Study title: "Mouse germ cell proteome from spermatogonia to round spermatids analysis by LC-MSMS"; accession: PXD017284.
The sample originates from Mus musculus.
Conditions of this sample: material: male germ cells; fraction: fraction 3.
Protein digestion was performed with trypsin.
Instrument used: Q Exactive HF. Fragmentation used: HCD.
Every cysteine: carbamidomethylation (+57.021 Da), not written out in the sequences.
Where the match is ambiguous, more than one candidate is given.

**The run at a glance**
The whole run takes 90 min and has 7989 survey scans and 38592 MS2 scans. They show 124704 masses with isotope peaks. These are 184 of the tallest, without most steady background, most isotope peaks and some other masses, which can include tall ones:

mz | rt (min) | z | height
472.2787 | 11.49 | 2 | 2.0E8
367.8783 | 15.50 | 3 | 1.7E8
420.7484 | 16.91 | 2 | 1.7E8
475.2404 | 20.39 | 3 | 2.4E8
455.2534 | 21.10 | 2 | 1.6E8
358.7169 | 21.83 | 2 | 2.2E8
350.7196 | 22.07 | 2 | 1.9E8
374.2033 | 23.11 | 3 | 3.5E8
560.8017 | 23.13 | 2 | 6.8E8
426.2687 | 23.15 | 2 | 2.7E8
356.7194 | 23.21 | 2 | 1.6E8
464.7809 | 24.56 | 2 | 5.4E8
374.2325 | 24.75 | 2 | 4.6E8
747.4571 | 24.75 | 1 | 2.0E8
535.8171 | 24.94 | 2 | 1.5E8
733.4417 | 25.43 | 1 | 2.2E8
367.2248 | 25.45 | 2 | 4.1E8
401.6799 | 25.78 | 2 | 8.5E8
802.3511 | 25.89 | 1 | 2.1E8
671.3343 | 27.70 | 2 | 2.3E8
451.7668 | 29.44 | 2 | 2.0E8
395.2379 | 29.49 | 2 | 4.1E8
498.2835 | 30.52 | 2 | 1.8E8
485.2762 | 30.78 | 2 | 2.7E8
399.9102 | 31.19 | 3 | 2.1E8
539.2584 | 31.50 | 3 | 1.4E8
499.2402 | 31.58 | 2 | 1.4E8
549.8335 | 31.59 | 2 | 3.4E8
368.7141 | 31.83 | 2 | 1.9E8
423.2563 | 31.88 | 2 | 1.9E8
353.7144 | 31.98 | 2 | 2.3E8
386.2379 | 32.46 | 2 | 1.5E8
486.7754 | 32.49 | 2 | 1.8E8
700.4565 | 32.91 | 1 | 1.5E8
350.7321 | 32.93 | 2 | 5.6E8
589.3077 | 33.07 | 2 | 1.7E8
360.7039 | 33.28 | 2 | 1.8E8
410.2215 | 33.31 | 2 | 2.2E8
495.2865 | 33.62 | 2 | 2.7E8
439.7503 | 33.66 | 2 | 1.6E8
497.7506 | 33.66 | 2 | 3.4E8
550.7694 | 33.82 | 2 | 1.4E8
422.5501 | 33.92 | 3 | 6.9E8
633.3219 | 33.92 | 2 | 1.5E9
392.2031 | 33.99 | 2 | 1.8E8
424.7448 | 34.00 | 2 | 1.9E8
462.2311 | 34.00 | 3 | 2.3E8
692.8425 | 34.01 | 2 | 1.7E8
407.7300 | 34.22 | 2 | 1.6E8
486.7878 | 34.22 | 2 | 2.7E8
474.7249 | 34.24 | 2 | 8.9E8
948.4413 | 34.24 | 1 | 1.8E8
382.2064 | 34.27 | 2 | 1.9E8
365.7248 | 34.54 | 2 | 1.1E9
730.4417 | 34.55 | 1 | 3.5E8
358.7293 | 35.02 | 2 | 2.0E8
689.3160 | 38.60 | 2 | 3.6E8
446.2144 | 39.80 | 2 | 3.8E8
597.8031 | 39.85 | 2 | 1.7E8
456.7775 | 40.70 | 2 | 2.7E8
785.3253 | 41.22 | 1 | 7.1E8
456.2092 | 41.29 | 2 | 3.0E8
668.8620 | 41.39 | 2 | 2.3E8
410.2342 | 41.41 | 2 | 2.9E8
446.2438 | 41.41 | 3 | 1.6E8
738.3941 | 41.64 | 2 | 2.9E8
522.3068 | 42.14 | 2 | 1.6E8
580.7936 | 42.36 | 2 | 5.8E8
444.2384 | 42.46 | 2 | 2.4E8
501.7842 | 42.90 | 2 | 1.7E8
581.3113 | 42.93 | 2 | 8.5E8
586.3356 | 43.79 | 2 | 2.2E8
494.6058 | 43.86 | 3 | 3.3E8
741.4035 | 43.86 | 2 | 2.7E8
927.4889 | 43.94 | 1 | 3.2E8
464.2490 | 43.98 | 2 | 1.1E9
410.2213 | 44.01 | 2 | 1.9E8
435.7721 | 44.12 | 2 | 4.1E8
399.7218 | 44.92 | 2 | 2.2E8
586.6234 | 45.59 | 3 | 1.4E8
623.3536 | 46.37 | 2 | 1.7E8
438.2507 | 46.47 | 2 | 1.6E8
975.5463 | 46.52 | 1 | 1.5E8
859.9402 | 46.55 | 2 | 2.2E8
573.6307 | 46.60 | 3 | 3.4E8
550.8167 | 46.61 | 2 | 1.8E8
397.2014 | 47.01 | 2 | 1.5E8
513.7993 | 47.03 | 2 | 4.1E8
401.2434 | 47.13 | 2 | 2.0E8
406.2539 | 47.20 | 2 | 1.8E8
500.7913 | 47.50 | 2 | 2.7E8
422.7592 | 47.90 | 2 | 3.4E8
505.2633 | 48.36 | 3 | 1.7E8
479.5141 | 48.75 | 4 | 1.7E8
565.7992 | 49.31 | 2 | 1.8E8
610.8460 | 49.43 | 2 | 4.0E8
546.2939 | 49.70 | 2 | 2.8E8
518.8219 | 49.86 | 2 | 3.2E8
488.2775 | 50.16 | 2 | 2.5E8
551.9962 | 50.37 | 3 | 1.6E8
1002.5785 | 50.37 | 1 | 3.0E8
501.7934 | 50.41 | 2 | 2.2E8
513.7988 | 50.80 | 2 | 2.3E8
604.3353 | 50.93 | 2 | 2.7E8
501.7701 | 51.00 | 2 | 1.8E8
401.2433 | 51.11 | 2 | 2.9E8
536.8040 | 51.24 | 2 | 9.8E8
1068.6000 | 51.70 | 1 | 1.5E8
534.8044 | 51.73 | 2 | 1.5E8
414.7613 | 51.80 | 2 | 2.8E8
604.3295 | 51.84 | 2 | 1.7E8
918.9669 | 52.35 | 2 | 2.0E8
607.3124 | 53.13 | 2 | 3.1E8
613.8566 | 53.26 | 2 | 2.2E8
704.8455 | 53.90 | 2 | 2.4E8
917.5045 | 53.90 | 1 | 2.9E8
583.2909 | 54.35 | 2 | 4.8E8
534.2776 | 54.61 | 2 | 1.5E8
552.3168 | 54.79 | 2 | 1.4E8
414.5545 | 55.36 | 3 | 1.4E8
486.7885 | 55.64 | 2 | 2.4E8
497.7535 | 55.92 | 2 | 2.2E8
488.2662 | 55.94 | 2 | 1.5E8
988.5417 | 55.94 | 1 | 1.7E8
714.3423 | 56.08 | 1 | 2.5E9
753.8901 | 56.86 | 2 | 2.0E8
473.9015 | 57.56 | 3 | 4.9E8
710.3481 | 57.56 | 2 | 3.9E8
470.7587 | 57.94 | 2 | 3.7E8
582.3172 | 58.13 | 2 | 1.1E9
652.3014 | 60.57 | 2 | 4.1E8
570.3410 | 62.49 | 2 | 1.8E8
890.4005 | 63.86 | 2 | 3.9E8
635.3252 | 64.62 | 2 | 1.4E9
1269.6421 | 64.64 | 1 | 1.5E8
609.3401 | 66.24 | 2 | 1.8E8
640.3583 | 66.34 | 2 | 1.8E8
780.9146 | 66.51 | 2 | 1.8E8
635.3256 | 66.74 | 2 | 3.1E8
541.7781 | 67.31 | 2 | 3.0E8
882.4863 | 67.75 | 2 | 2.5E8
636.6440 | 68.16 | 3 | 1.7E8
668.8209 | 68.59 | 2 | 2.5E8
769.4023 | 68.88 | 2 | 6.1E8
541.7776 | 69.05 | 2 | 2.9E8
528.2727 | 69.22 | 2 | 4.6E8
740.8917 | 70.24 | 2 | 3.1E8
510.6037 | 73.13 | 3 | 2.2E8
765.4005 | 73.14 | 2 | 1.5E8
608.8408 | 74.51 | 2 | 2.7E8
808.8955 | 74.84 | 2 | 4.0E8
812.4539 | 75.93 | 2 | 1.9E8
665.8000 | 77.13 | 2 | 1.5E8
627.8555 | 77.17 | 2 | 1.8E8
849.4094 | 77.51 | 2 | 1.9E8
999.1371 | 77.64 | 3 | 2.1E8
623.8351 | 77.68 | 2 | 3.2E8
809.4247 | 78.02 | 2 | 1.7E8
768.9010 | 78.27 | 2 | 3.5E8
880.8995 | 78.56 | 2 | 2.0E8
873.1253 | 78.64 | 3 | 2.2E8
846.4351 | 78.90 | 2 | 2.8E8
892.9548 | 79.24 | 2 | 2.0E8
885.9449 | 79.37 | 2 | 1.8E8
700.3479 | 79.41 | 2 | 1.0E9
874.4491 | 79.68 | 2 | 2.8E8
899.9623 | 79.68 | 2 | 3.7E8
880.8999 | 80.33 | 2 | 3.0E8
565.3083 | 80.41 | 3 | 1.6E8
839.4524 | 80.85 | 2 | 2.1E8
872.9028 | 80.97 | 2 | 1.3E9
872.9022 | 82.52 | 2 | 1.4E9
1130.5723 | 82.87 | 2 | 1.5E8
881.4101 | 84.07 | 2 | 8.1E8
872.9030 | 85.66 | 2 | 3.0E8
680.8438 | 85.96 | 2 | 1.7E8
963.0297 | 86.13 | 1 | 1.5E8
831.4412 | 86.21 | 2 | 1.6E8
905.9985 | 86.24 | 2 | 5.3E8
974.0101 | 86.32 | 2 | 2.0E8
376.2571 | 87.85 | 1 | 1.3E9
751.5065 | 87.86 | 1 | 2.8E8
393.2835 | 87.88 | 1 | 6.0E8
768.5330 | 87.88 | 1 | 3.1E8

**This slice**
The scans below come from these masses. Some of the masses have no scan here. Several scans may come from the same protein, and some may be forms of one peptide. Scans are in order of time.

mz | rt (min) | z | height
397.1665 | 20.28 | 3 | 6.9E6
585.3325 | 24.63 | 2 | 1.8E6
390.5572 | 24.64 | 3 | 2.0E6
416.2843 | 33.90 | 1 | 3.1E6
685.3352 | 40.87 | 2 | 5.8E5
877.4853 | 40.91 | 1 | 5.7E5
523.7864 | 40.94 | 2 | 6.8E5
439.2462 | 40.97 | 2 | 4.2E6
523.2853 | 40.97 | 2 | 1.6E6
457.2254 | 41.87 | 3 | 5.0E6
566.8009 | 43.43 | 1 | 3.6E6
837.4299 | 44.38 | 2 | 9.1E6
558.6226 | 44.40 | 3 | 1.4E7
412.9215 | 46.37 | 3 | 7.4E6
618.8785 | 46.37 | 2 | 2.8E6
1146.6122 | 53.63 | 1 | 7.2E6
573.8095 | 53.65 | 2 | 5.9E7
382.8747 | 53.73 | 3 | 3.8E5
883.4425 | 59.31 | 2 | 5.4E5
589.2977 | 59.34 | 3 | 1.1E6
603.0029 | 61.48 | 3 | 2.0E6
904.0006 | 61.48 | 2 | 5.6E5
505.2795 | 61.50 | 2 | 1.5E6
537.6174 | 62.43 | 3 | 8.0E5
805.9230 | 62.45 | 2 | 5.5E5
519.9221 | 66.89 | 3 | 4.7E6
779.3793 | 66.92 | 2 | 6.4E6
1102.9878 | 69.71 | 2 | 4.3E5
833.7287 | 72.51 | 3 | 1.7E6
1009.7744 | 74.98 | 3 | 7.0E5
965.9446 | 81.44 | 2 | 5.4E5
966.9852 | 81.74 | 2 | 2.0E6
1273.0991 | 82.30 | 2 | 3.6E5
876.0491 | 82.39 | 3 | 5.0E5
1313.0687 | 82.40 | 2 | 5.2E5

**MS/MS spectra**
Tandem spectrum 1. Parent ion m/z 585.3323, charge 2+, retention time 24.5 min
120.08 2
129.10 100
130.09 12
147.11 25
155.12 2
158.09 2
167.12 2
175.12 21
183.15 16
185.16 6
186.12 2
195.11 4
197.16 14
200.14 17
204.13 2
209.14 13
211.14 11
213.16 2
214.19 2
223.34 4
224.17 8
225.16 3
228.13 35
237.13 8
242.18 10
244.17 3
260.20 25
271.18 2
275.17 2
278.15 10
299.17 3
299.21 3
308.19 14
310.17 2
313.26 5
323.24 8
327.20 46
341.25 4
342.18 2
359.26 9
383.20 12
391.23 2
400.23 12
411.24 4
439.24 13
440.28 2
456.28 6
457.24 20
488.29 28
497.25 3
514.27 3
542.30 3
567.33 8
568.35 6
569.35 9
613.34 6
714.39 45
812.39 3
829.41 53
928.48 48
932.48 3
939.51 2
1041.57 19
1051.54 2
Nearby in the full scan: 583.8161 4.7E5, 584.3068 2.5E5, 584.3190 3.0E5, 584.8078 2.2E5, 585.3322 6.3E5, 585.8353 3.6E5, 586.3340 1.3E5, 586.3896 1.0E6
Suggested sequence: KLVN[Deamidated]TVNPGAR (confidence 99%)
Annotation: [(829.41, "y8"), (928.48, "y9"), (714.39, "y7"), (175.12, "y1"), (1041.57, "y10"), (400.23, "y4"), (383.20, "y4-NH3"), (242.18, "b2"), (224.17, "b2-H2O"), (323.24, "b3-H2O"), (456.28, "b4"), (613.34, "y6"), (313.26, "a3"), (341.25, "b3"), (497.25, "y5-NH3"), (514.27, "y5"), (812.39, "y8-NH3"), (225.16, "b2-NH3"), (158.09, "y1-NH3"), (214.19, "a2")]

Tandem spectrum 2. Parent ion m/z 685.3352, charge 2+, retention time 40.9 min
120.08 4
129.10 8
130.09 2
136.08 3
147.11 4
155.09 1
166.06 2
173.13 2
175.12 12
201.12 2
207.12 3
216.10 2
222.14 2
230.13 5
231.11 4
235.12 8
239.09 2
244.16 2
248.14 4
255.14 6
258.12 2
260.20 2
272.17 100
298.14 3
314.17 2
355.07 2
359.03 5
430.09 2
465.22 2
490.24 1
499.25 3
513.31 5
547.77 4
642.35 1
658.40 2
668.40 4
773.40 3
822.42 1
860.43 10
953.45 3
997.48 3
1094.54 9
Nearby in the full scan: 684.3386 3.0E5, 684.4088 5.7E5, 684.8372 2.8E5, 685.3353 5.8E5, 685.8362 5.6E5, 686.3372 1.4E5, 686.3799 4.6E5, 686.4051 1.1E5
Suggested sequence: QFPHSMEPQLR (confidence 99%)
Annotation: [(175.12, "y1"), (860.43, "y7"), (1094.54, "y9"), (513.31, "y4"), (248.14, "a2"), (120.08, "F immonium"), (547.77, "y9 2+"), (499.25, "y8 2+"), (773.40, "y6"), (997.48, "y8"), (258.12, "b2-H2O"), (490.24, "y8-H2O 2+"), (642.35, "y5")]

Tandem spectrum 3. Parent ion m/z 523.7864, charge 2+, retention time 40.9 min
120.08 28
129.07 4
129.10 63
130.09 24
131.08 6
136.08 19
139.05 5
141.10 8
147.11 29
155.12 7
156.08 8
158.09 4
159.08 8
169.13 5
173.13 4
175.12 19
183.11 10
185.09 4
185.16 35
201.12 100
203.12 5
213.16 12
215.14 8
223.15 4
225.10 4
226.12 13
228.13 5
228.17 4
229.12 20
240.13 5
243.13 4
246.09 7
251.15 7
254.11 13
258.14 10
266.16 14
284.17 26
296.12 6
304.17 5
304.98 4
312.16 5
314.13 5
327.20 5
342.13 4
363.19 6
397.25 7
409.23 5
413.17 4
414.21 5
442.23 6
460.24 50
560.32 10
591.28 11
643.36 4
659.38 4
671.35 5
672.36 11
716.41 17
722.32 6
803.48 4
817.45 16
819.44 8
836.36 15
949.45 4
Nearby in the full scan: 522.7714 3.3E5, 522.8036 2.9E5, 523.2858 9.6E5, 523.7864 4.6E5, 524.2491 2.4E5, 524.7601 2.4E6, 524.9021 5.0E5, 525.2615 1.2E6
Suggested sequence: DLTGVYLHK selected as M+1 (confidence 99%)
Annotation: [(201.12, "a2"), (129.10, "y1-H2O"), (147.11, "y1"), (284.17, "y2"), (130.09, "y1-NH3"), (229.12, "b2"), (136.08, "Y immonium"), (716.41, "y6"), (817.45, "y7"), (266.16, "y2-H2O"), (258.14, "internal-TGV"), (560.32, "y4"), (397.25, "y3"), (409.23, "y7 2+"), (414.21, "internal-YLH"), (240.13, "internal-TGV-H2O"), (312.16, "b3-H2O"), (659.38, "y5")]

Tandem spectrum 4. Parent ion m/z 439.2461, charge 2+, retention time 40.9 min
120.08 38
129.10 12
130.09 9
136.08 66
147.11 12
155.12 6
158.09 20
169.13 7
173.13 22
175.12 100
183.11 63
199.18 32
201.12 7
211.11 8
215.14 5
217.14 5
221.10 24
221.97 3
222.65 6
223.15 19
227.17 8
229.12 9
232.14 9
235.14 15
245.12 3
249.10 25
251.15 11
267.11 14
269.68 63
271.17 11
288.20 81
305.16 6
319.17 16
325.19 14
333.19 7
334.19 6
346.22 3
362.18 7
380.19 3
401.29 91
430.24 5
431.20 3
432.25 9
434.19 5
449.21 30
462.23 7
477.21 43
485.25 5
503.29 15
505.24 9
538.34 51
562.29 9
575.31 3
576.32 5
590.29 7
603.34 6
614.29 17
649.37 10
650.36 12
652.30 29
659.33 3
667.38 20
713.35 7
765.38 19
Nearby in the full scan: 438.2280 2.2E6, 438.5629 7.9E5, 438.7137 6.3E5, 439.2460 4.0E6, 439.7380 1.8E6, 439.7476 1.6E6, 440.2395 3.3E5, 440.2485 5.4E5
Suggested sequence: [Gln->pyro-Glu]-QVEHILR (confidence 99%)
Annotation: [(175.12, "y1"), (401.29, "y3"), (288.20, "y2"), (269.68, "y4 2+"), (183.11, "a2"), (538.34, "y4"), (477.21, "b4"), (449.21, "a4"), (249.10, "internal-EH-H2O"), (158.09, "y1-NH3"), (667.38, "y5"), (223.15, "internal-HI-CO"), (325.19, "y5-H2O 2+"), (267.11, "internal-EH"), (650.36, "y5-NH3"), (271.17, "y2-NH3"), (251.15, "internal-HI"), (649.37, "y5-H2O"), (562.29, "a5"), (229.12, "internal-VE"), (211.11, "b2"), (362.18, "internal-EHI-H2O"), (590.29, "b5"), (201.12, "internal-VE-CO"), (334.19, "y5 2+"), (430.24, "p-H2O 2+"), (380.19, "internal-EHI")]
Probable second peptide in the scan: LIFADGSR/2 at m/z 439.74, with b2 227.17, y3 319.17, y5 505.24, y6 652.30, y7 765.38

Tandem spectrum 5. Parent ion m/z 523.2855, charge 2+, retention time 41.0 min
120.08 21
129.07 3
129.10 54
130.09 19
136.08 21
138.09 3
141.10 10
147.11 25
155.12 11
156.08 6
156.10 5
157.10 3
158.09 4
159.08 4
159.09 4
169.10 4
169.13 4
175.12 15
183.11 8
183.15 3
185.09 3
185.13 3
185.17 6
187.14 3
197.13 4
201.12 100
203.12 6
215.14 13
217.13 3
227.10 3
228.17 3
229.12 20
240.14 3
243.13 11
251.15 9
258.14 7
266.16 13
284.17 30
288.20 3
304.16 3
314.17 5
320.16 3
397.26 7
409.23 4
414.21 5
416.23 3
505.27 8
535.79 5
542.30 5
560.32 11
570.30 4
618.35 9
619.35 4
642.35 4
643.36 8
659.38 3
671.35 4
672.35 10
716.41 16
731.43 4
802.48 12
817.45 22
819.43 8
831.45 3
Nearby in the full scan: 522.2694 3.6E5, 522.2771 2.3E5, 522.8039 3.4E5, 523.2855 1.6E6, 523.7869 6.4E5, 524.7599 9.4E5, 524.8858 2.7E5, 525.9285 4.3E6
Suggested sequence: DLTGVYLHK (confidence 99%)
Annotation: [(201.12, "a2"), (129.10, "y1-H2O"), (284.17, "y2"), (147.11, "y1"), (817.45, "y7"), (136.08, "Y immonium"), (229.12, "b2"), (130.09, "y1-NH3"), (716.41, "y6"), (266.16, "y2-H2O"), (215.14, "internal-LT"), (560.32, "y4"), (251.15, "internal-LH"), (258.14, "internal-TGV"), (397.26, "y3"), (542.30, "y4-H2O"), (414.21, "internal-YLH"), (197.13, "internal-LT-H2O"), (409.23, "y7 2+"), (159.08, "internal-TG"), (642.35, "y5-NH3"), (659.38, "y5"), (320.16, "internal-GVY"), (157.10, "internal-GV"), (187.14, "internal-LT-CO"), (240.14, "internal-TGV-H2O")]

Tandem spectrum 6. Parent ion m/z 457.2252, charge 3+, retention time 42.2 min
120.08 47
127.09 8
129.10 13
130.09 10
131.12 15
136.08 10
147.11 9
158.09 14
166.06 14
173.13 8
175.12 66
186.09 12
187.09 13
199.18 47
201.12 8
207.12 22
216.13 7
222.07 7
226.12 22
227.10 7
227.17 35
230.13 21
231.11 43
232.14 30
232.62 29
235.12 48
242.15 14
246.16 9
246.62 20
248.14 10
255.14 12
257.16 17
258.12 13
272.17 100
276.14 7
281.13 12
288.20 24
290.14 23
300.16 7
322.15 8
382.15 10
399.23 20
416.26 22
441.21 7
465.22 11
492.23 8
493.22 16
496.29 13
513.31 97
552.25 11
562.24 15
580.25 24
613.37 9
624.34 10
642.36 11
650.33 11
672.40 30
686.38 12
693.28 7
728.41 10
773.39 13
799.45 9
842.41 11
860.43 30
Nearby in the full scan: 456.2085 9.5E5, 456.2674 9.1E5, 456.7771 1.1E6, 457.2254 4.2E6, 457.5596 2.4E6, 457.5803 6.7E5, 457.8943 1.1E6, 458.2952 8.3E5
The same neutral mass as scan 2, at another charge. Recurring here: scan 2's y1, y4, y5, y6 and y7.
Suggested sequence: QFPHSMEPQLR (confidence 99%)
Annotation: [(513.31, "y4"), (175.12, "y1"), (235.12, "internal-PH"), (120.08, "F immonium"), (860.43, "y7"), (580.25, "b5-NH3"), (288.20, "y2"), (290.14, "b5-H2O 2+"), (207.12, "internal-PH-CO"), (416.26, "y3"), (226.12, "internal-PQ"), (399.23, "y3-NH3"), (246.62, "b4-H2O 2+"), (257.16, "y4 2+"), (493.22, "b4-NH3"), (242.15, "internal-QL"), (158.09, "y1-NH3"), (258.12, "b2-H2O"), (496.29, "y4-NH3"), (773.39, "y6"), (842.41, "y7-H2O"), (642.36, "y5"), (248.14, "a2"), (624.34, "y5-H2O"), (322.15, "internal-PHS"), (492.23, "b4-H2O"), (227.10, "internal-EP")]

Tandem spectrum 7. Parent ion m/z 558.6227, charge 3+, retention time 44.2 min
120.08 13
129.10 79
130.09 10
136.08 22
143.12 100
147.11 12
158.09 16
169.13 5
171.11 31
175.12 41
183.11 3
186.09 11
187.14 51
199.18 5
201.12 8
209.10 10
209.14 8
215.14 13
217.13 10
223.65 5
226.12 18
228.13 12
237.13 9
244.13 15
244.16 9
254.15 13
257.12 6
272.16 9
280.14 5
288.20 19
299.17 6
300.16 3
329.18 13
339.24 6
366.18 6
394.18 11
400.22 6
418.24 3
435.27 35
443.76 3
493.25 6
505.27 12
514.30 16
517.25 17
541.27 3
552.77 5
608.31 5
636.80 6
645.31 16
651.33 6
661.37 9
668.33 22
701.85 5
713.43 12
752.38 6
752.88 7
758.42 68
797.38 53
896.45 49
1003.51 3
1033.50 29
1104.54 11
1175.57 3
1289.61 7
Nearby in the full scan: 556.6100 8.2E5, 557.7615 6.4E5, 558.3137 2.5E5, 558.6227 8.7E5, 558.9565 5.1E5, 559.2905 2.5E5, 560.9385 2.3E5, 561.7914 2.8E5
Suggested sequence: GITINAAHVEYSTAAR (confidence 99%)
Annotation: [(143.12, "a2"), (797.38, "y7"), (187.14, "internal-IT-CO"), (896.45, "y8"), (175.12, "y1"), (171.11, "b2"), (1033.50, "y9"), (668.33, "y6"), (136.08, "Y immonium"), (226.12, "internal-TAA-H2O"), (517.25, "y9 2+"), (158.09, "y1-NH3"), (645.31, "y12 2+"), (244.13, "internal-TAA"), (215.14, "internal-IT"), (329.18, "internal-TIN"), (254.15, "b3-H2O"), (505.27, "y5"), (228.13, "internal-IN"), (186.09, "internal-NA"), (394.18, "internal-NAAH"), (1104.54, "y10"), (209.10, "internal-AH"), (244.16, "a3"), (237.13, "internal-HV"), (272.16, "b3"), (209.14, "internal-HV-CO"), (1289.61, "y12"), (299.17, "internal-INA"), (257.12, "internal-NAA"), (400.22, "internal-TINA"), (636.80, "y12-NH3 2+"), (752.38, "y14 2+"), (552.77, "y10 2+"), (280.14, "internal-AAH"), (701.85, "y13 2+"), (418.24, "y4"), (1175.57, "y11")]

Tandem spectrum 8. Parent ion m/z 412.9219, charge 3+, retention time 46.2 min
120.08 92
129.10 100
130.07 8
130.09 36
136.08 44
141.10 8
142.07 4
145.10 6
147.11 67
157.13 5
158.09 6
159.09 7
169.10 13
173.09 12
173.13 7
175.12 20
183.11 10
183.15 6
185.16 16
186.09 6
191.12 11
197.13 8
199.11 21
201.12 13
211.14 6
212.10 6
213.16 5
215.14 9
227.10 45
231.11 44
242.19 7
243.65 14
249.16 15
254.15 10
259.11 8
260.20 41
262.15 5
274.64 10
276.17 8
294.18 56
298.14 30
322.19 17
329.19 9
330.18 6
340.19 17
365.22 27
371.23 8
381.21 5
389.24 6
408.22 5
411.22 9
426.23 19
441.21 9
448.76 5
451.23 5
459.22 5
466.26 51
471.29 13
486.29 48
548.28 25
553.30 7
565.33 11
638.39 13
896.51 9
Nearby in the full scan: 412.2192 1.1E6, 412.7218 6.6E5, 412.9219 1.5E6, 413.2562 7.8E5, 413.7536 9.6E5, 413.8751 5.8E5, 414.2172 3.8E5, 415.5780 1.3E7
Suggested sequence: LVKPAEIPELK (confidence 99%)
Annotation: [(129.10, "y1-H2O"), (147.11, "y1"), (486.29, "y4"), (260.20, "y2"), (130.09, "y1-NH3"), (298.14, "internal-PAE"), (426.23, "internal-KPAE"), (340.19, "internal-EIP"), (185.16, "a2"), (243.65, "y4 2+"), (411.22, "internal-PAEI"), (896.51, "y8"), (371.23, "y3-H2O"), (242.19, "y2-H2O"), (211.14, "b4-NH3 2+"), (389.24, "y3"), (448.76, "y8 2+"), (213.16, "b2")]

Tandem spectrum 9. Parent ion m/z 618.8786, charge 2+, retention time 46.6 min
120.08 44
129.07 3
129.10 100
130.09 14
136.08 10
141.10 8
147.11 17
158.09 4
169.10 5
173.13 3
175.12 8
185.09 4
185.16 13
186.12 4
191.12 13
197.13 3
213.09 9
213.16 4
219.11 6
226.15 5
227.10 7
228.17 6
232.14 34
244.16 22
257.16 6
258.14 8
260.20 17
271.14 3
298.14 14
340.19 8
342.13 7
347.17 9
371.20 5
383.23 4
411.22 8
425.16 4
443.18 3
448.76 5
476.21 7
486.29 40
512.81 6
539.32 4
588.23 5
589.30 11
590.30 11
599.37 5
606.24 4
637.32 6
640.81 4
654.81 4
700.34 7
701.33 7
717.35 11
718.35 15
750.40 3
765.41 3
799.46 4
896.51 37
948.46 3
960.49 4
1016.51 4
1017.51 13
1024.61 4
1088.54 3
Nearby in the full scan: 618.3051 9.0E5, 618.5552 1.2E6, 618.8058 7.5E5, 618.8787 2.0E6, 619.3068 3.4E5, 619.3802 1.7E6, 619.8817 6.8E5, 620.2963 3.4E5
The same neutral mass as scan 8, in a different charge state and at about the same time. Recurring here: scan 8's b2, y1, y2, y4, y8 and y8 2+.
Suggested sequence: LVKPAEIPELK (confidence 99%)
Annotation: [(129.10, "y1-H2O"), (486.29, "y4"), (896.51, "y8"), (147.11, "y1"), (260.20, "y2"), (130.09, "y1-NH3"), (298.14, "internal-PAE"), (185.16, "a2"), (411.22, "internal-PAEI"), (340.19, "internal-EIP"), (512.81, "y9 2+"), (637.32, "internal-PAEIPE"), (599.37, "y5"), (448.76, "y8 2+"), (1024.61, "y9"), (799.46, "y7"), (213.16, "b2")]

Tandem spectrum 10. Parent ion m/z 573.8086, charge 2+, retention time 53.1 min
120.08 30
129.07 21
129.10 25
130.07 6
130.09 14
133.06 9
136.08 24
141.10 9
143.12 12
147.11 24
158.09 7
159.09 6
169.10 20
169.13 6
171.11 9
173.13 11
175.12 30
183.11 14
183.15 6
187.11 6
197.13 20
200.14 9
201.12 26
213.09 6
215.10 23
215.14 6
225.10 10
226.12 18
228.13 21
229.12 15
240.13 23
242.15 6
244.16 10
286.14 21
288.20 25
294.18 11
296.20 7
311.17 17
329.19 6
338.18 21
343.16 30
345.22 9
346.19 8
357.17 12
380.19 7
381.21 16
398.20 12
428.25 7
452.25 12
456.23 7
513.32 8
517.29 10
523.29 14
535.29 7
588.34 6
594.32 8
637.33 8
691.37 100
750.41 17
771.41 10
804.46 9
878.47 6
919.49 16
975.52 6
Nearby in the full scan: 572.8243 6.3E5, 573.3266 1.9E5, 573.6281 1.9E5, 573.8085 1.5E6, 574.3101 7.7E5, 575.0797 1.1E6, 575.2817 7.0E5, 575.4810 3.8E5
Suggested sequence: GAVDIPAAASFK (confidence 99%)
Annotation: [(691.37, "y7"), (343.16, "b4"), (120.08, "F immonium"), (129.10, "y1-H2O"), (147.11, "y1"), (240.13, "internal-PAA"), (286.14, "internal-AVD"), (228.13, "b3"), (129.07, "b2"), (311.17, "internal-PAAA"), (381.21, "y3"), (919.49, "y9"), (523.29, "y5"), (130.09, "y1-NH3"), (452.25, "y4"), (398.20, "internal-PAAAS"), (294.18, "y2"), (200.14, "a3"), (804.46, "y8"), (594.32, "y6"), (346.19, "y7 2+"), (535.29, "b6-H2O")]

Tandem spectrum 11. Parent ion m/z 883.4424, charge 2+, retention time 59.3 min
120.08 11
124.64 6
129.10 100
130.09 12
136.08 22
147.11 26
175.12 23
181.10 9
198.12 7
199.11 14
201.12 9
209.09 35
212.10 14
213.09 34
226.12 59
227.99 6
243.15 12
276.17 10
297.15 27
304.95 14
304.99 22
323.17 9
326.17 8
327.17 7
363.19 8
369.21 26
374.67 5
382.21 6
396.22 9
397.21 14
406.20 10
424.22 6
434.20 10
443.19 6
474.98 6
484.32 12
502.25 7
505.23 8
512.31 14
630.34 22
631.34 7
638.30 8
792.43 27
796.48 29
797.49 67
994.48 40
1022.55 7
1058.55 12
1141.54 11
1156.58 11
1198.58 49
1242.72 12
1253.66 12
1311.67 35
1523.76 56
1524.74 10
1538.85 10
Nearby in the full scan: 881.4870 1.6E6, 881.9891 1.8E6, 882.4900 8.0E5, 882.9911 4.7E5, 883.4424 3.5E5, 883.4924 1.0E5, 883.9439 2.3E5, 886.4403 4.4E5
Suggested sequence: KNPDLGFSDYAAAQLR (confidence 90%)
Annotation: [(226.12, "b2-NH3"), (1523.76, "y14"), (1198.58, "y11"), (994.48, "y9"), (1311.67, "y12"), (792.43, "y7"), (175.12, "y1"), (136.08, "Y immonium"), (243.15, "b2"), (120.08, "F immonium"), (1141.54, "y10"), (323.17, "b3-NH3"), (326.17, "internal-PDL")]

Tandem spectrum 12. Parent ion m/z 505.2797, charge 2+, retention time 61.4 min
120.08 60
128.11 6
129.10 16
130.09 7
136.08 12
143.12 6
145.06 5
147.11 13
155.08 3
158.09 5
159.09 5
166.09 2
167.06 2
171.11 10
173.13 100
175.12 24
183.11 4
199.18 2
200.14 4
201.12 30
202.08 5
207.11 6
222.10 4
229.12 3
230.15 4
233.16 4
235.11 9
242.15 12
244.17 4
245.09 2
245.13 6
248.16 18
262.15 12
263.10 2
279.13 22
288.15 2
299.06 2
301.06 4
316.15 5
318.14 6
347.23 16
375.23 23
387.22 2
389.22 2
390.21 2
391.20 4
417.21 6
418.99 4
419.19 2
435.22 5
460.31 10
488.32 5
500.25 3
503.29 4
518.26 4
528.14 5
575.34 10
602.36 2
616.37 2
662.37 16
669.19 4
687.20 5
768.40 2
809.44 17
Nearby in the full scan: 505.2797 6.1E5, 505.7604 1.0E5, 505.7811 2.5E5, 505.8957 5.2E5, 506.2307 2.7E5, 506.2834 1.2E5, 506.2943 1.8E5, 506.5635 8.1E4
Suggested sequence: SLFSN[Deamidated]IVTK (confidence 99%)
Annotation: [(173.13, "a2"), (120.08, "F immonium"), (201.12, "b2"), (248.16, "y2"), (809.44, "y7"), (129.10, "y1-H2O"), (662.37, "y6"), (347.23, "y3"), (147.11, "y1"), (460.31, "y4"), (575.34, "y5"), (235.11, "internal-FS"), (130.09, "y1-NH3"), (417.21, "b4-H2O"), (207.11, "internal-FS-CO"), (435.22, "b4"), (316.15, "internal-SN[Deamidated]I"), (183.11, "b2-H2O"), (230.15, "y2-H2O"), (229.12, "internal-N[Deamidated]I")]

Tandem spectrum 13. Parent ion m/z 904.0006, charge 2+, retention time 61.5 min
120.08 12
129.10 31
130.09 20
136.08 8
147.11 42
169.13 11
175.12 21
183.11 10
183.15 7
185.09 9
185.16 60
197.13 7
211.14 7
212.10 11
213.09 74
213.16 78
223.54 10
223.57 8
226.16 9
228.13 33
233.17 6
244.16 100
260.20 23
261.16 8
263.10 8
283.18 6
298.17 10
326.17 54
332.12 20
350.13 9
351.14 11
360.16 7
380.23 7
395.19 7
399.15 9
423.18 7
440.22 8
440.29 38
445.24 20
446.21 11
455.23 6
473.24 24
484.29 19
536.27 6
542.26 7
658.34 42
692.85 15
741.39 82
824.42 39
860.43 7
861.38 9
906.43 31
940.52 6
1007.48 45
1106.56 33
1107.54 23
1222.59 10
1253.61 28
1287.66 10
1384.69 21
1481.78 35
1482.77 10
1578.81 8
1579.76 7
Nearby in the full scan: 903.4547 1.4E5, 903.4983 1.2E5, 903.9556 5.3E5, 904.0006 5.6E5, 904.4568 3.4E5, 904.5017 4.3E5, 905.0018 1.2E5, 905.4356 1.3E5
Suggested sequence: VILPPGKELAMPGEDLK (confidence 99%)
Annotation: [(741.39, "y14 2+"), (213.16, "b2"), (185.16, "a2"), (658.34, "y6"), (147.11, "y1"), (1481.78, "y14"), (129.10, "y1-H2O"), (260.20, "y2"), (1384.69, "y13"), (130.09, "y1-NH3"), (692.85, "y13 2+"), (1287.66, "y12"), (399.15, "internal-PGED"), (380.23, "internal-PPGK"), (860.43, "y8"), (283.18, "internal-PGK")]
Probable second peptide in the scan: LNPDLFVTGSYDHTVK/2 at m/z 903.45, with b2 228.13, y4 484.29, y8 906.43, y9 1007.48, y11 1253.61

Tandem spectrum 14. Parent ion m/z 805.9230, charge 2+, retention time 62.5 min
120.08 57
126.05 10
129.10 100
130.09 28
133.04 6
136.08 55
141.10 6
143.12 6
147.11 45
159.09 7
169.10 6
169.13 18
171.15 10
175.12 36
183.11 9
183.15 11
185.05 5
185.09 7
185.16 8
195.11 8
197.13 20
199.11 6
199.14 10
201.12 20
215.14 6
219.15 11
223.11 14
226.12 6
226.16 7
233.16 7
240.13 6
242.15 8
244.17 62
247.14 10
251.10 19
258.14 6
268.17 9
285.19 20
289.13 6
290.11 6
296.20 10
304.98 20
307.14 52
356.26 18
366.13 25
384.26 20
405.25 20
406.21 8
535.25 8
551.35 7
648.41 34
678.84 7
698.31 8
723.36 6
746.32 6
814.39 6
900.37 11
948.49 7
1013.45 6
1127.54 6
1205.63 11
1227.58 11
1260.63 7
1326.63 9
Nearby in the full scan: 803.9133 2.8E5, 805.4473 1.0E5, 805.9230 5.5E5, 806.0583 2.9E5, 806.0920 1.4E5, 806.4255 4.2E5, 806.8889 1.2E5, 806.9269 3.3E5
Suggested sequence: KGVVTLLSDYEVCK (confidence 99%)
Annotation: [(129.10, "y1-H2O"), (136.08, "Y immonium"), (307.14, "y2"), (147.11, "y1"), (130.09, "y1-NH3"), (366.13, "internal-SDY"), (384.26, "b4"), (285.19, "b3"), (356.26, "a4"), (1205.63, "b11"), (900.37, "y7"), (1227.58, "y10"), (268.17, "b3-NH3"), (535.25, "y4"), (406.21, "y3"), (698.31, "y5"), (289.13, "y2-H2O"), (133.04, "C(cam) immonium"), (290.11, "y2-NH3"), (1013.45, "y8"), (169.10, "b2-NH3")]

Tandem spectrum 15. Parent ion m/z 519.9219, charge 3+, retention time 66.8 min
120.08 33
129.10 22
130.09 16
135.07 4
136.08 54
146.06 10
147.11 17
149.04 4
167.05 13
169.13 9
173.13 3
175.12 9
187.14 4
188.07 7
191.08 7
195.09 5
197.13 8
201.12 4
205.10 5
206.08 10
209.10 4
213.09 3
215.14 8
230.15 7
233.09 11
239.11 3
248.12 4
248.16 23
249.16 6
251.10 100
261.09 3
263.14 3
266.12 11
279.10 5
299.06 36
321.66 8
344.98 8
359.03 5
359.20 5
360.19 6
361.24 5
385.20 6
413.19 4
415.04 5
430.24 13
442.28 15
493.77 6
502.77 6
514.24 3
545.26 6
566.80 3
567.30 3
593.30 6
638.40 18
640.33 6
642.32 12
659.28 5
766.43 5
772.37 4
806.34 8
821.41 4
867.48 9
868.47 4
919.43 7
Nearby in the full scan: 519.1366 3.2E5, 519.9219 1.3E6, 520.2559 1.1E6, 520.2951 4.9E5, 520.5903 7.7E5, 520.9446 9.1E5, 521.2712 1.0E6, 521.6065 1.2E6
Suggested sequence: DYFGAHTYELLTK (confidence 99%)
Annotation: [(251.10, "a2"), (136.08, "Y immonium"), (120.08, "F immonium"), (248.16, "y2"), (129.10, "y1-H2O"), (147.11, "y1"), (130.09, "y1-NH3"), (266.12, "internal-GAH"), (867.48, "y7"), (197.13, "internal-LT-H2O"), (215.14, "internal-LT"), (230.15, "y2-H2O"), (502.77, "y8 2+"), (640.33, "y11 2+"), (493.77, "y8-H2O 2+"), (279.10, "b2"), (205.10, "internal-FG"), (361.24, "y3"), (766.43, "y6"), (187.14, "internal-LT-CO"), (413.19, "internal-FGAH"), (209.10, "internal-AH"), (239.11, "internal-HT"), (567.30, "y10 2+ isotope"), (566.80, "y10 2+"), (261.09, "b2-H2O")]

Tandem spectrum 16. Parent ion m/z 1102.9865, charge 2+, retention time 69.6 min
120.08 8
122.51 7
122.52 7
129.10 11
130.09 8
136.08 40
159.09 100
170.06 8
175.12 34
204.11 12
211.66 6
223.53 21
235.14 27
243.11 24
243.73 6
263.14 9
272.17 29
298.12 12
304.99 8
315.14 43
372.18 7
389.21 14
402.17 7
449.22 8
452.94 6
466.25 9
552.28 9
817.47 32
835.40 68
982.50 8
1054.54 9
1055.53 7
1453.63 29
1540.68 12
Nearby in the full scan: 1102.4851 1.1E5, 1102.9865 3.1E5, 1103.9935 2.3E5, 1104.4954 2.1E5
Suggested sequence: YVWQSSPYNDEPWYNQK selected as M+1 (confidence 90%)
Annotation: [(159.09, "W immonium"), (835.40, "y6"), (315.14, "internal-WQ"), (136.08, "Y immonium"), (1453.63, "y11"), (235.14, "a2"), (243.11, "internal-NQ"), (389.21, "y3"), (1540.68, "y12"), (129.10, "y1-H2O"), (263.14, "b2"), (552.28, "y4"), (449.22, "b3"), (130.09, "y1-NH3"), (402.17, "internal-WQS"), (372.18, "y3-NH3")]

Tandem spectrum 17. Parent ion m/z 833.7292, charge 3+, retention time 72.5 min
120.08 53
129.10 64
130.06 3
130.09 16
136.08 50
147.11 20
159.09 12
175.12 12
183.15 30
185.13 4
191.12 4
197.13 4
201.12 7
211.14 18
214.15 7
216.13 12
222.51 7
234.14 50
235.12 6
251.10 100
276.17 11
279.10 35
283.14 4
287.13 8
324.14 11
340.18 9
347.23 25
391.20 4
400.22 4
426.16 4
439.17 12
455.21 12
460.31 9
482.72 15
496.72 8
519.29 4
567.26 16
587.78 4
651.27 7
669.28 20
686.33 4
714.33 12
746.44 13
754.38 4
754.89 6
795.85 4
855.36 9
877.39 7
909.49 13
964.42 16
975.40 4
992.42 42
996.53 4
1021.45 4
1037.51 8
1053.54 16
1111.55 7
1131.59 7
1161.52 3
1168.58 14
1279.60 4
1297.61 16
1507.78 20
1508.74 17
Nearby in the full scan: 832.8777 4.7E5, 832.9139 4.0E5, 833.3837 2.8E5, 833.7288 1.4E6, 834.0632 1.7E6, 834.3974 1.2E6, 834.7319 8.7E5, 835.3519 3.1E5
Suggested sequence: DYFKDWHPLEDGSYGTQIISK (confidence 99%)
Annotation: [(251.10, "a2"), (129.10, "y1-H2O"), (120.08, "F immonium"), (234.14, "y2"), (136.08, "Y immonium"), (992.42, "b7"), (279.10, "b2"), (183.15, "internal-PL-CO"), (347.23, "y3"), (147.11, "y1"), (669.28, "b5"), (1507.78, "y14"), (211.14, "internal-PL"), (567.26, "internal-KDWH"), (1053.54, "y10"), (964.42, "a7"), (1297.61, "y12"), (130.09, "y1-NH3"), (1168.58, "y11"), (909.49, "y8"), (746.44, "y7"), (439.17, "internal-DWH"), (159.09, "W immonium"), (216.13, "y2-H2O"), (455.21, "internal-PLED"), (324.14, "internal-WH"), (276.17, "internal-FK"), (855.36, "b6"), (460.31, "y4"), (340.18, "internal-PLE"), (496.72, "b7 2+"), (1037.51, "y18 2+"), (287.13, "internal-GTQ"), (201.12, "internal-IS"), (877.39, "b14 2+"), (651.27, "b5-H2O"), (235.12, "internal-HP"), (754.38, "y14 2+"), (400.22, "internal-GTQI"), (975.40, "b7-NH3"), (996.53, "y9"), (391.20, "internal-FKD"), (795.85, "b13 2+"), (1279.60, "y12-H2O"), (426.16, "b3")]

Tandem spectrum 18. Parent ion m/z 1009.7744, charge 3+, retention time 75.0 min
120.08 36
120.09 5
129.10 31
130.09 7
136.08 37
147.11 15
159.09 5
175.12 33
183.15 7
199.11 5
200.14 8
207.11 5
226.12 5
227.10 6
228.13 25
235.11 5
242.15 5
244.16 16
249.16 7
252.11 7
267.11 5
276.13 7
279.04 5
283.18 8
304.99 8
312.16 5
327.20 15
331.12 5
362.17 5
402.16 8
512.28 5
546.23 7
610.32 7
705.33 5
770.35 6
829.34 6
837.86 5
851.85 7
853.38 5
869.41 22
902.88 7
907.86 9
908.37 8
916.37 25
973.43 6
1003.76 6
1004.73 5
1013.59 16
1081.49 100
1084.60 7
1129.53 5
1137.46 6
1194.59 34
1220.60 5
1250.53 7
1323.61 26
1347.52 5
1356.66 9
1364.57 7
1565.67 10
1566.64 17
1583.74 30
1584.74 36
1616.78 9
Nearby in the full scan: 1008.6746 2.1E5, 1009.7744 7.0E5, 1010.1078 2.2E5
Suggested sequence: REMEQSMNMLNSNHELPDVSEFMTR selected as M+2 (confidence 90%)
Annotation: [(1081.49, "y9"), (120.08, "F immonium"), (1194.59, "y10"), (175.12, "y1"), (1323.61, "y11"), (916.37, "b15 2+"), (228.13, "internal-LN"), (869.41, "y7"), (1565.67, "b13"), (907.86, "b15-NH3 2+"), (200.14, "internal-LN-CO"), (1364.57, "b11"), (546.23, "b4"), (252.11, "internal-NH"), (851.85, "b14 2+"), (1250.53, "b10"), (1137.46, "b9"), (770.35, "y6"), (267.11, "internal-HE")]

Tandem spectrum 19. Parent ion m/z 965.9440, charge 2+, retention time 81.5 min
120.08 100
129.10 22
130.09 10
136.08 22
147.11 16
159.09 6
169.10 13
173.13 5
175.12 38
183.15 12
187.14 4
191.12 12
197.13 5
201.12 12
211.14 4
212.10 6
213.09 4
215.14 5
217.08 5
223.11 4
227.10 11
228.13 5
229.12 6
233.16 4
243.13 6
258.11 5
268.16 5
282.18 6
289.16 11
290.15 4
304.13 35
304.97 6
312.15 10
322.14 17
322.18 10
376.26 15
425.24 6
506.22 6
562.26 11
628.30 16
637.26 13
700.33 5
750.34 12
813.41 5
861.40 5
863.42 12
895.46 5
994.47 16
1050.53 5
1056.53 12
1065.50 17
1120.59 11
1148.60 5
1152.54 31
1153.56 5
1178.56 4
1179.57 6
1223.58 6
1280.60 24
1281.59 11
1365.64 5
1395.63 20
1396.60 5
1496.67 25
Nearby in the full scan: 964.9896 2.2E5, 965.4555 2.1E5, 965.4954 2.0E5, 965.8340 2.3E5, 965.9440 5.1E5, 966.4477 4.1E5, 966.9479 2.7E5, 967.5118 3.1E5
Suggested sequence: SSFLTDGASAMLIMSEDR (confidence 99%)
Annotation: [(120.08, "F immonium"), (175.12, "y1"), (304.13, "b3-H2O"), (1152.54, "y10"), (1496.67, "y14"), (1280.60, "y12"), (1395.63, "y13"), (1065.50, "y9"), (322.14, "b3"), (994.47, "y8"), (637.26, "y5"), (750.34, "y6"), (863.42, "y7"), (1223.58, "y11"), (506.22, "y4"), (217.08, "internal-TD"), (215.14, "internal-LT"), (197.13, "internal-LT-H2O"), (290.15, "y2"), (187.14, "internal-LT-CO")]

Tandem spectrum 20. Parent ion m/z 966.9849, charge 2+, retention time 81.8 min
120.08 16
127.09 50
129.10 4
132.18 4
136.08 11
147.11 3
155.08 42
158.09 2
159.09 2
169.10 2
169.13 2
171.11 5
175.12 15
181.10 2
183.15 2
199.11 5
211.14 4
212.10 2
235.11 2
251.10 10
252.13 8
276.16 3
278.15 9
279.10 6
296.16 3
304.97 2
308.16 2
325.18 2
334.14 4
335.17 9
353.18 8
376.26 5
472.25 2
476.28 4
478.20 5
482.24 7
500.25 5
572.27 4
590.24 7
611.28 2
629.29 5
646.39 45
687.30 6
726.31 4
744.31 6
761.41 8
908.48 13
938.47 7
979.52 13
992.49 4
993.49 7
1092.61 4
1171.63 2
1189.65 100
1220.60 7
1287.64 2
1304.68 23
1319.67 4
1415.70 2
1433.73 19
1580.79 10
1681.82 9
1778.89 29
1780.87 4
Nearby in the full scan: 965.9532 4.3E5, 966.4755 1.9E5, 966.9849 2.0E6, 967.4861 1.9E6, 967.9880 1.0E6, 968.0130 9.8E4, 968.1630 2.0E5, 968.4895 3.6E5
Suggested sequence: GPPTFEDPLAFDGLSLTR (confidence 99%)
Annotation: [(1189.65, "y11"), (127.09, "a2"), (646.39, "y6"), (155.08, "b2"), (1778.89, "y16"), (1304.68, "y12"), (1433.73, "y13"), (120.08, "F immonium"), (175.12, "y1"), (908.48, "y8"), (979.52, "y9"), (1580.79, "y14"), (278.15, "internal-PPT-H2O"), (1681.82, "y15"), (335.17, "b4-H2O"), (353.18, "b4"), (252.13, "b3"), (761.41, "y7"), (938.47, "y17 2+"), (482.24, "b5-H2O"), (590.24, "internal-PTFED"), (744.31, "b7"), (687.30, "internal-PPTFED"), (629.29, "b6"), (171.11, "internal-GL"), (199.11, "internal-PT"), (500.25, "b5"), (572.27, "internal-PPTFE"), (476.28, "y4"), (211.14, "internal-PL"), (726.31, "b7-H2O"), (1092.61, "y10"), (334.14, "internal-AFD"), (276.16, "y2"), (296.16, "internal-PPT"), (183.15, "internal-PL-CO"), (181.10, "internal-PT-H2O"), (472.25, "a5"), (1171.63, "y11-H2O"), (1415.70, "y13-H2O"), (158.09, "y1-NH3"), (325.18, "a4"), (611.28, "b6-H2O"), (1287.64, "y12-NH3")]

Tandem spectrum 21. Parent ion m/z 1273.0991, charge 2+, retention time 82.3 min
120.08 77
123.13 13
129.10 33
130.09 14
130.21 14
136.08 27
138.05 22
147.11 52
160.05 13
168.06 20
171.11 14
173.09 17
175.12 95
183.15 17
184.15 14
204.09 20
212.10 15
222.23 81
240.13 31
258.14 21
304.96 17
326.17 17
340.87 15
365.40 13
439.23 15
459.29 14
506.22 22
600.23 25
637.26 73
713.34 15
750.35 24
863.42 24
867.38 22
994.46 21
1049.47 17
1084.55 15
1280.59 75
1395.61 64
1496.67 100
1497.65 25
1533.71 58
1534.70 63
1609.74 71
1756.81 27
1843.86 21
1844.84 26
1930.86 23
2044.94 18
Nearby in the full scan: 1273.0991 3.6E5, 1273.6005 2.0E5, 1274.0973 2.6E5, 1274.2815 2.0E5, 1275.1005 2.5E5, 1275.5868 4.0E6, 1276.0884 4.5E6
Compared with scan 19, the neutral mass is about 614.31 Da heavier. Recurring here: scan 19's y4, y5, y6, y7, y8, y12, y13 and y14.
Suggested sequence: GTVTAANSSFLTDGASAMLIMSEDR (confidence 99%)
Annotation: [(1496.67, "y14"), (175.12, "y1"), (120.08, "F immonium"), (1280.59, "y12"), (637.26, "y5"), (1609.74, "y15"), (1395.61, "y13"), (1534.70, "b17-NH3"), (1533.71, "b17-H2O"), (240.13, "b3-H2O"), (1756.81, "y16"), (863.42, "y7"), (750.35, "y6"), (1930.86, "y18"), (506.22, "y4"), (258.14, "b3"), (994.46, "y8"), (1843.86, "y17"), (2044.94, "y19"), (173.09, "internal-TA"), (1049.47, "y20-H2O 2+")]

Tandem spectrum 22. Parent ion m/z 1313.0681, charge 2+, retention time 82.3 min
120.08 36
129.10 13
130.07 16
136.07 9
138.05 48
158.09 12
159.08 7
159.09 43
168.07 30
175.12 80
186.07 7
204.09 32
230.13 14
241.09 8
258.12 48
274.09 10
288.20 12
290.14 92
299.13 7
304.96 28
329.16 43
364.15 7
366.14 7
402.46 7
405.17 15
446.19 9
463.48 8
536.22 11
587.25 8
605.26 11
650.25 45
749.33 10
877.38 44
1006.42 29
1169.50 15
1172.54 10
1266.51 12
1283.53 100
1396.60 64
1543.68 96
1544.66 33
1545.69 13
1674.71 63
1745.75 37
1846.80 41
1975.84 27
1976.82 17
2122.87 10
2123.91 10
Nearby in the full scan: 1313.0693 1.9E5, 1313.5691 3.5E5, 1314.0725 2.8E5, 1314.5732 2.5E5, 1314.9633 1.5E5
Suggested sequence: WAASSFETAMFINYEQVNMDDR (confidence 99%)
Annotation: [(1283.53, "y10"), (1543.68, "y12"), (290.14, "y2"), (175.12, "y1"), (1396.60, "y11"), (1674.71, "y13"), (258.12, "b2"), (650.25, "y5"), (877.38, "y7"), (159.09, "W immonium"), (329.16, "b3"), (1846.80, "y15"), (1745.75, "y14"), (120.08, "F immonium"), (1006.42, "y8"), (1975.84, "y16"), (1169.50, "y9"), (405.17, "y3"), (230.13, "a2"), (1266.51, "y10-NH3"), (158.09, "y1-NH3"), (536.22, "y4"), (749.33, "y6"), (136.07, "Y immonium")]

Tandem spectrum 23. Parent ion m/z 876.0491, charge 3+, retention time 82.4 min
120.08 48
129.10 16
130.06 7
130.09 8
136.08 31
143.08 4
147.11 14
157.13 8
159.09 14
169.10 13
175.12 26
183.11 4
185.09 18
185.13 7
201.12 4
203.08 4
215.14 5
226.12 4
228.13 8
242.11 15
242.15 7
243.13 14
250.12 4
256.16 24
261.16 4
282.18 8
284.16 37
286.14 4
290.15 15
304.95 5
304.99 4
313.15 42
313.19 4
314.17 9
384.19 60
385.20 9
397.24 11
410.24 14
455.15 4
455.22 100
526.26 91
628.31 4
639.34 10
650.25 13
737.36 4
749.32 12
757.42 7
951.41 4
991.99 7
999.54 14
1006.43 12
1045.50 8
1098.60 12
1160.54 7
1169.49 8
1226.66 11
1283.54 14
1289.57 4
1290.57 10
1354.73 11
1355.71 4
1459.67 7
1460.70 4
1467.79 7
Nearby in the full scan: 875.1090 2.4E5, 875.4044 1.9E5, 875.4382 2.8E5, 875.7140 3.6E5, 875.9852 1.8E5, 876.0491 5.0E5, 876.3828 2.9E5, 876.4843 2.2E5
Suggested sequence: WAASSFETAMFINYEQVNMDDR selected as M+1 (confidence 90%)
Annotation: [(120.08, "F immonium"), (136.08, "Y immonium"), (175.12, "y1"), (290.15, "y2"), (159.09, "W immonium"), (1283.54, "y10"), (650.25, "y5"), (749.32, "y6"), (1006.43, "y8"), (1169.49, "y9"), (951.41, "b9")]

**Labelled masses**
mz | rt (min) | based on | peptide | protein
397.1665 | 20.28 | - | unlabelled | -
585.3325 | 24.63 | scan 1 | KLVN[Deamidated]TVNPGAR | Upf1
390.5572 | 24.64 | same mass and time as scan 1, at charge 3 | KLVN[Deamidated]TVNPGAR | Upf1
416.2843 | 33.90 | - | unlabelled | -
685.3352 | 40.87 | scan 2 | QFPHSMEPQLR | Mrto4
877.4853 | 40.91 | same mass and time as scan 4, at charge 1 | [Gln->pyro-Glu]-QVEHILR | Tyms
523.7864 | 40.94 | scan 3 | DLTGVYLHK selected as M+1 | Gen1
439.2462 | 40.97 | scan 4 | [Gln->pyro-Glu]-QVEHILR | Tyms
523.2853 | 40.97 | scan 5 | DLTGVYLHK | Gen1
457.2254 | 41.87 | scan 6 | QFPHSMEPQLR | Mrto4
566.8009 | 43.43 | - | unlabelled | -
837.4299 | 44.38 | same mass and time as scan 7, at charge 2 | GITINAAHVEYSTAAR | Tufm
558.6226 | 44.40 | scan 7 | GITINAAHVEYSTAAR | Tufm
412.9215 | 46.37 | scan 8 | LVKPAEIPELK | Slc4a1ap
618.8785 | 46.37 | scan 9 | LVKPAEIPELK | Slc4a1ap
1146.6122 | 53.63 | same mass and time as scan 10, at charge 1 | GAVDIPAAASFK | Atic
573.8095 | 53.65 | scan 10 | GAVDIPAAASFK | Atic
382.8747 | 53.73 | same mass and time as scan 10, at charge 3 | GAVDIPAAASFK | Atic
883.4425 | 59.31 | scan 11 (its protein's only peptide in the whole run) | KNPDLGFSDYAAAQLR | Syf2 (rests on one peptide)
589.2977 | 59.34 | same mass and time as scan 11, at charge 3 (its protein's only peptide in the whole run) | KNPDLGFSDYAAAQLR | Syf2 (rests on one peptide)
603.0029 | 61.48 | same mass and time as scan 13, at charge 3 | VILPPGKELAMPGEDLK | Tufm
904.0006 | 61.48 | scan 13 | VILPPGKELAMPGEDLK | Tufm
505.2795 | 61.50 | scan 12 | SLFSN[Deamidated]IVTK | Atic
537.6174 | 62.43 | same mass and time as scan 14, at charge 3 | KGVVTLLSDYEVCK | Mrto4
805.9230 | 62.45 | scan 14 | KGVVTLLSDYEVCK | Mrto4
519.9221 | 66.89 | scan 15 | DYFGAHTYELLTK | Pgd
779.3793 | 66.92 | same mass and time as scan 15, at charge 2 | DYFGAHTYELLTK | Pgd
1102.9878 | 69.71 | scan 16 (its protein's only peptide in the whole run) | YVWQSSPYNDEPWYNQK selected as M+1 | Atp11c (rests on one peptide)
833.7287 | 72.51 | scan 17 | DYFKDWHPLEDGSYGTQIISK | Tfip11
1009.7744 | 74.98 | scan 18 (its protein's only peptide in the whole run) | REMEQSMNMLNSNHELPDVSEFMTR selected as M+2 | Emc7 (rests on one peptide)
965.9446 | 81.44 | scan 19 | SSFLTDGASAMLIMSEDR | Hadhb
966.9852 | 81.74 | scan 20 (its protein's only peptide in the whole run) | GPPTFEDPLAFDGLSLTR | Evi5l (rests on one peptide)
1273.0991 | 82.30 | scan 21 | GTVTAANSSFLTDGASAMLIMSEDR | Hadhb
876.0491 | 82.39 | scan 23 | WAASSFETAMFINYEQVNMDDR selected as M+1 | Lcmt1
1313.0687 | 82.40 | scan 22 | WAASSFETAMFINYEQVNMDDR | Lcmt1

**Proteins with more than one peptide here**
- Scans 2, 6 and 14: 2 peptides of mRNA turnover protein 4 homolog (Mrto4, Q9D0I8). These scans cover residues 144-154 and 164-177 of its 239 residues.
- Scans 7 and 13: 2 peptides of Elongation factor Tu, mitochondrial (Tufm, Q8BFR5). These scans cover residues 105-120 and 389-405 of its 452 residues.
- Scans 10 and 12: 2 peptides of Bifunctional purine biosynthesis protein ATIC (Atic, Q9CWJ9). These scans cover residues 255-266 and 398-406 of its 592 residues.
- Scans 19 and 21: 2 peptides of Trifunctional enzyme subunit beta, mitochondrial (Hadhb, Q99JY0). These scans cover residues 302-326 of its 475 residues.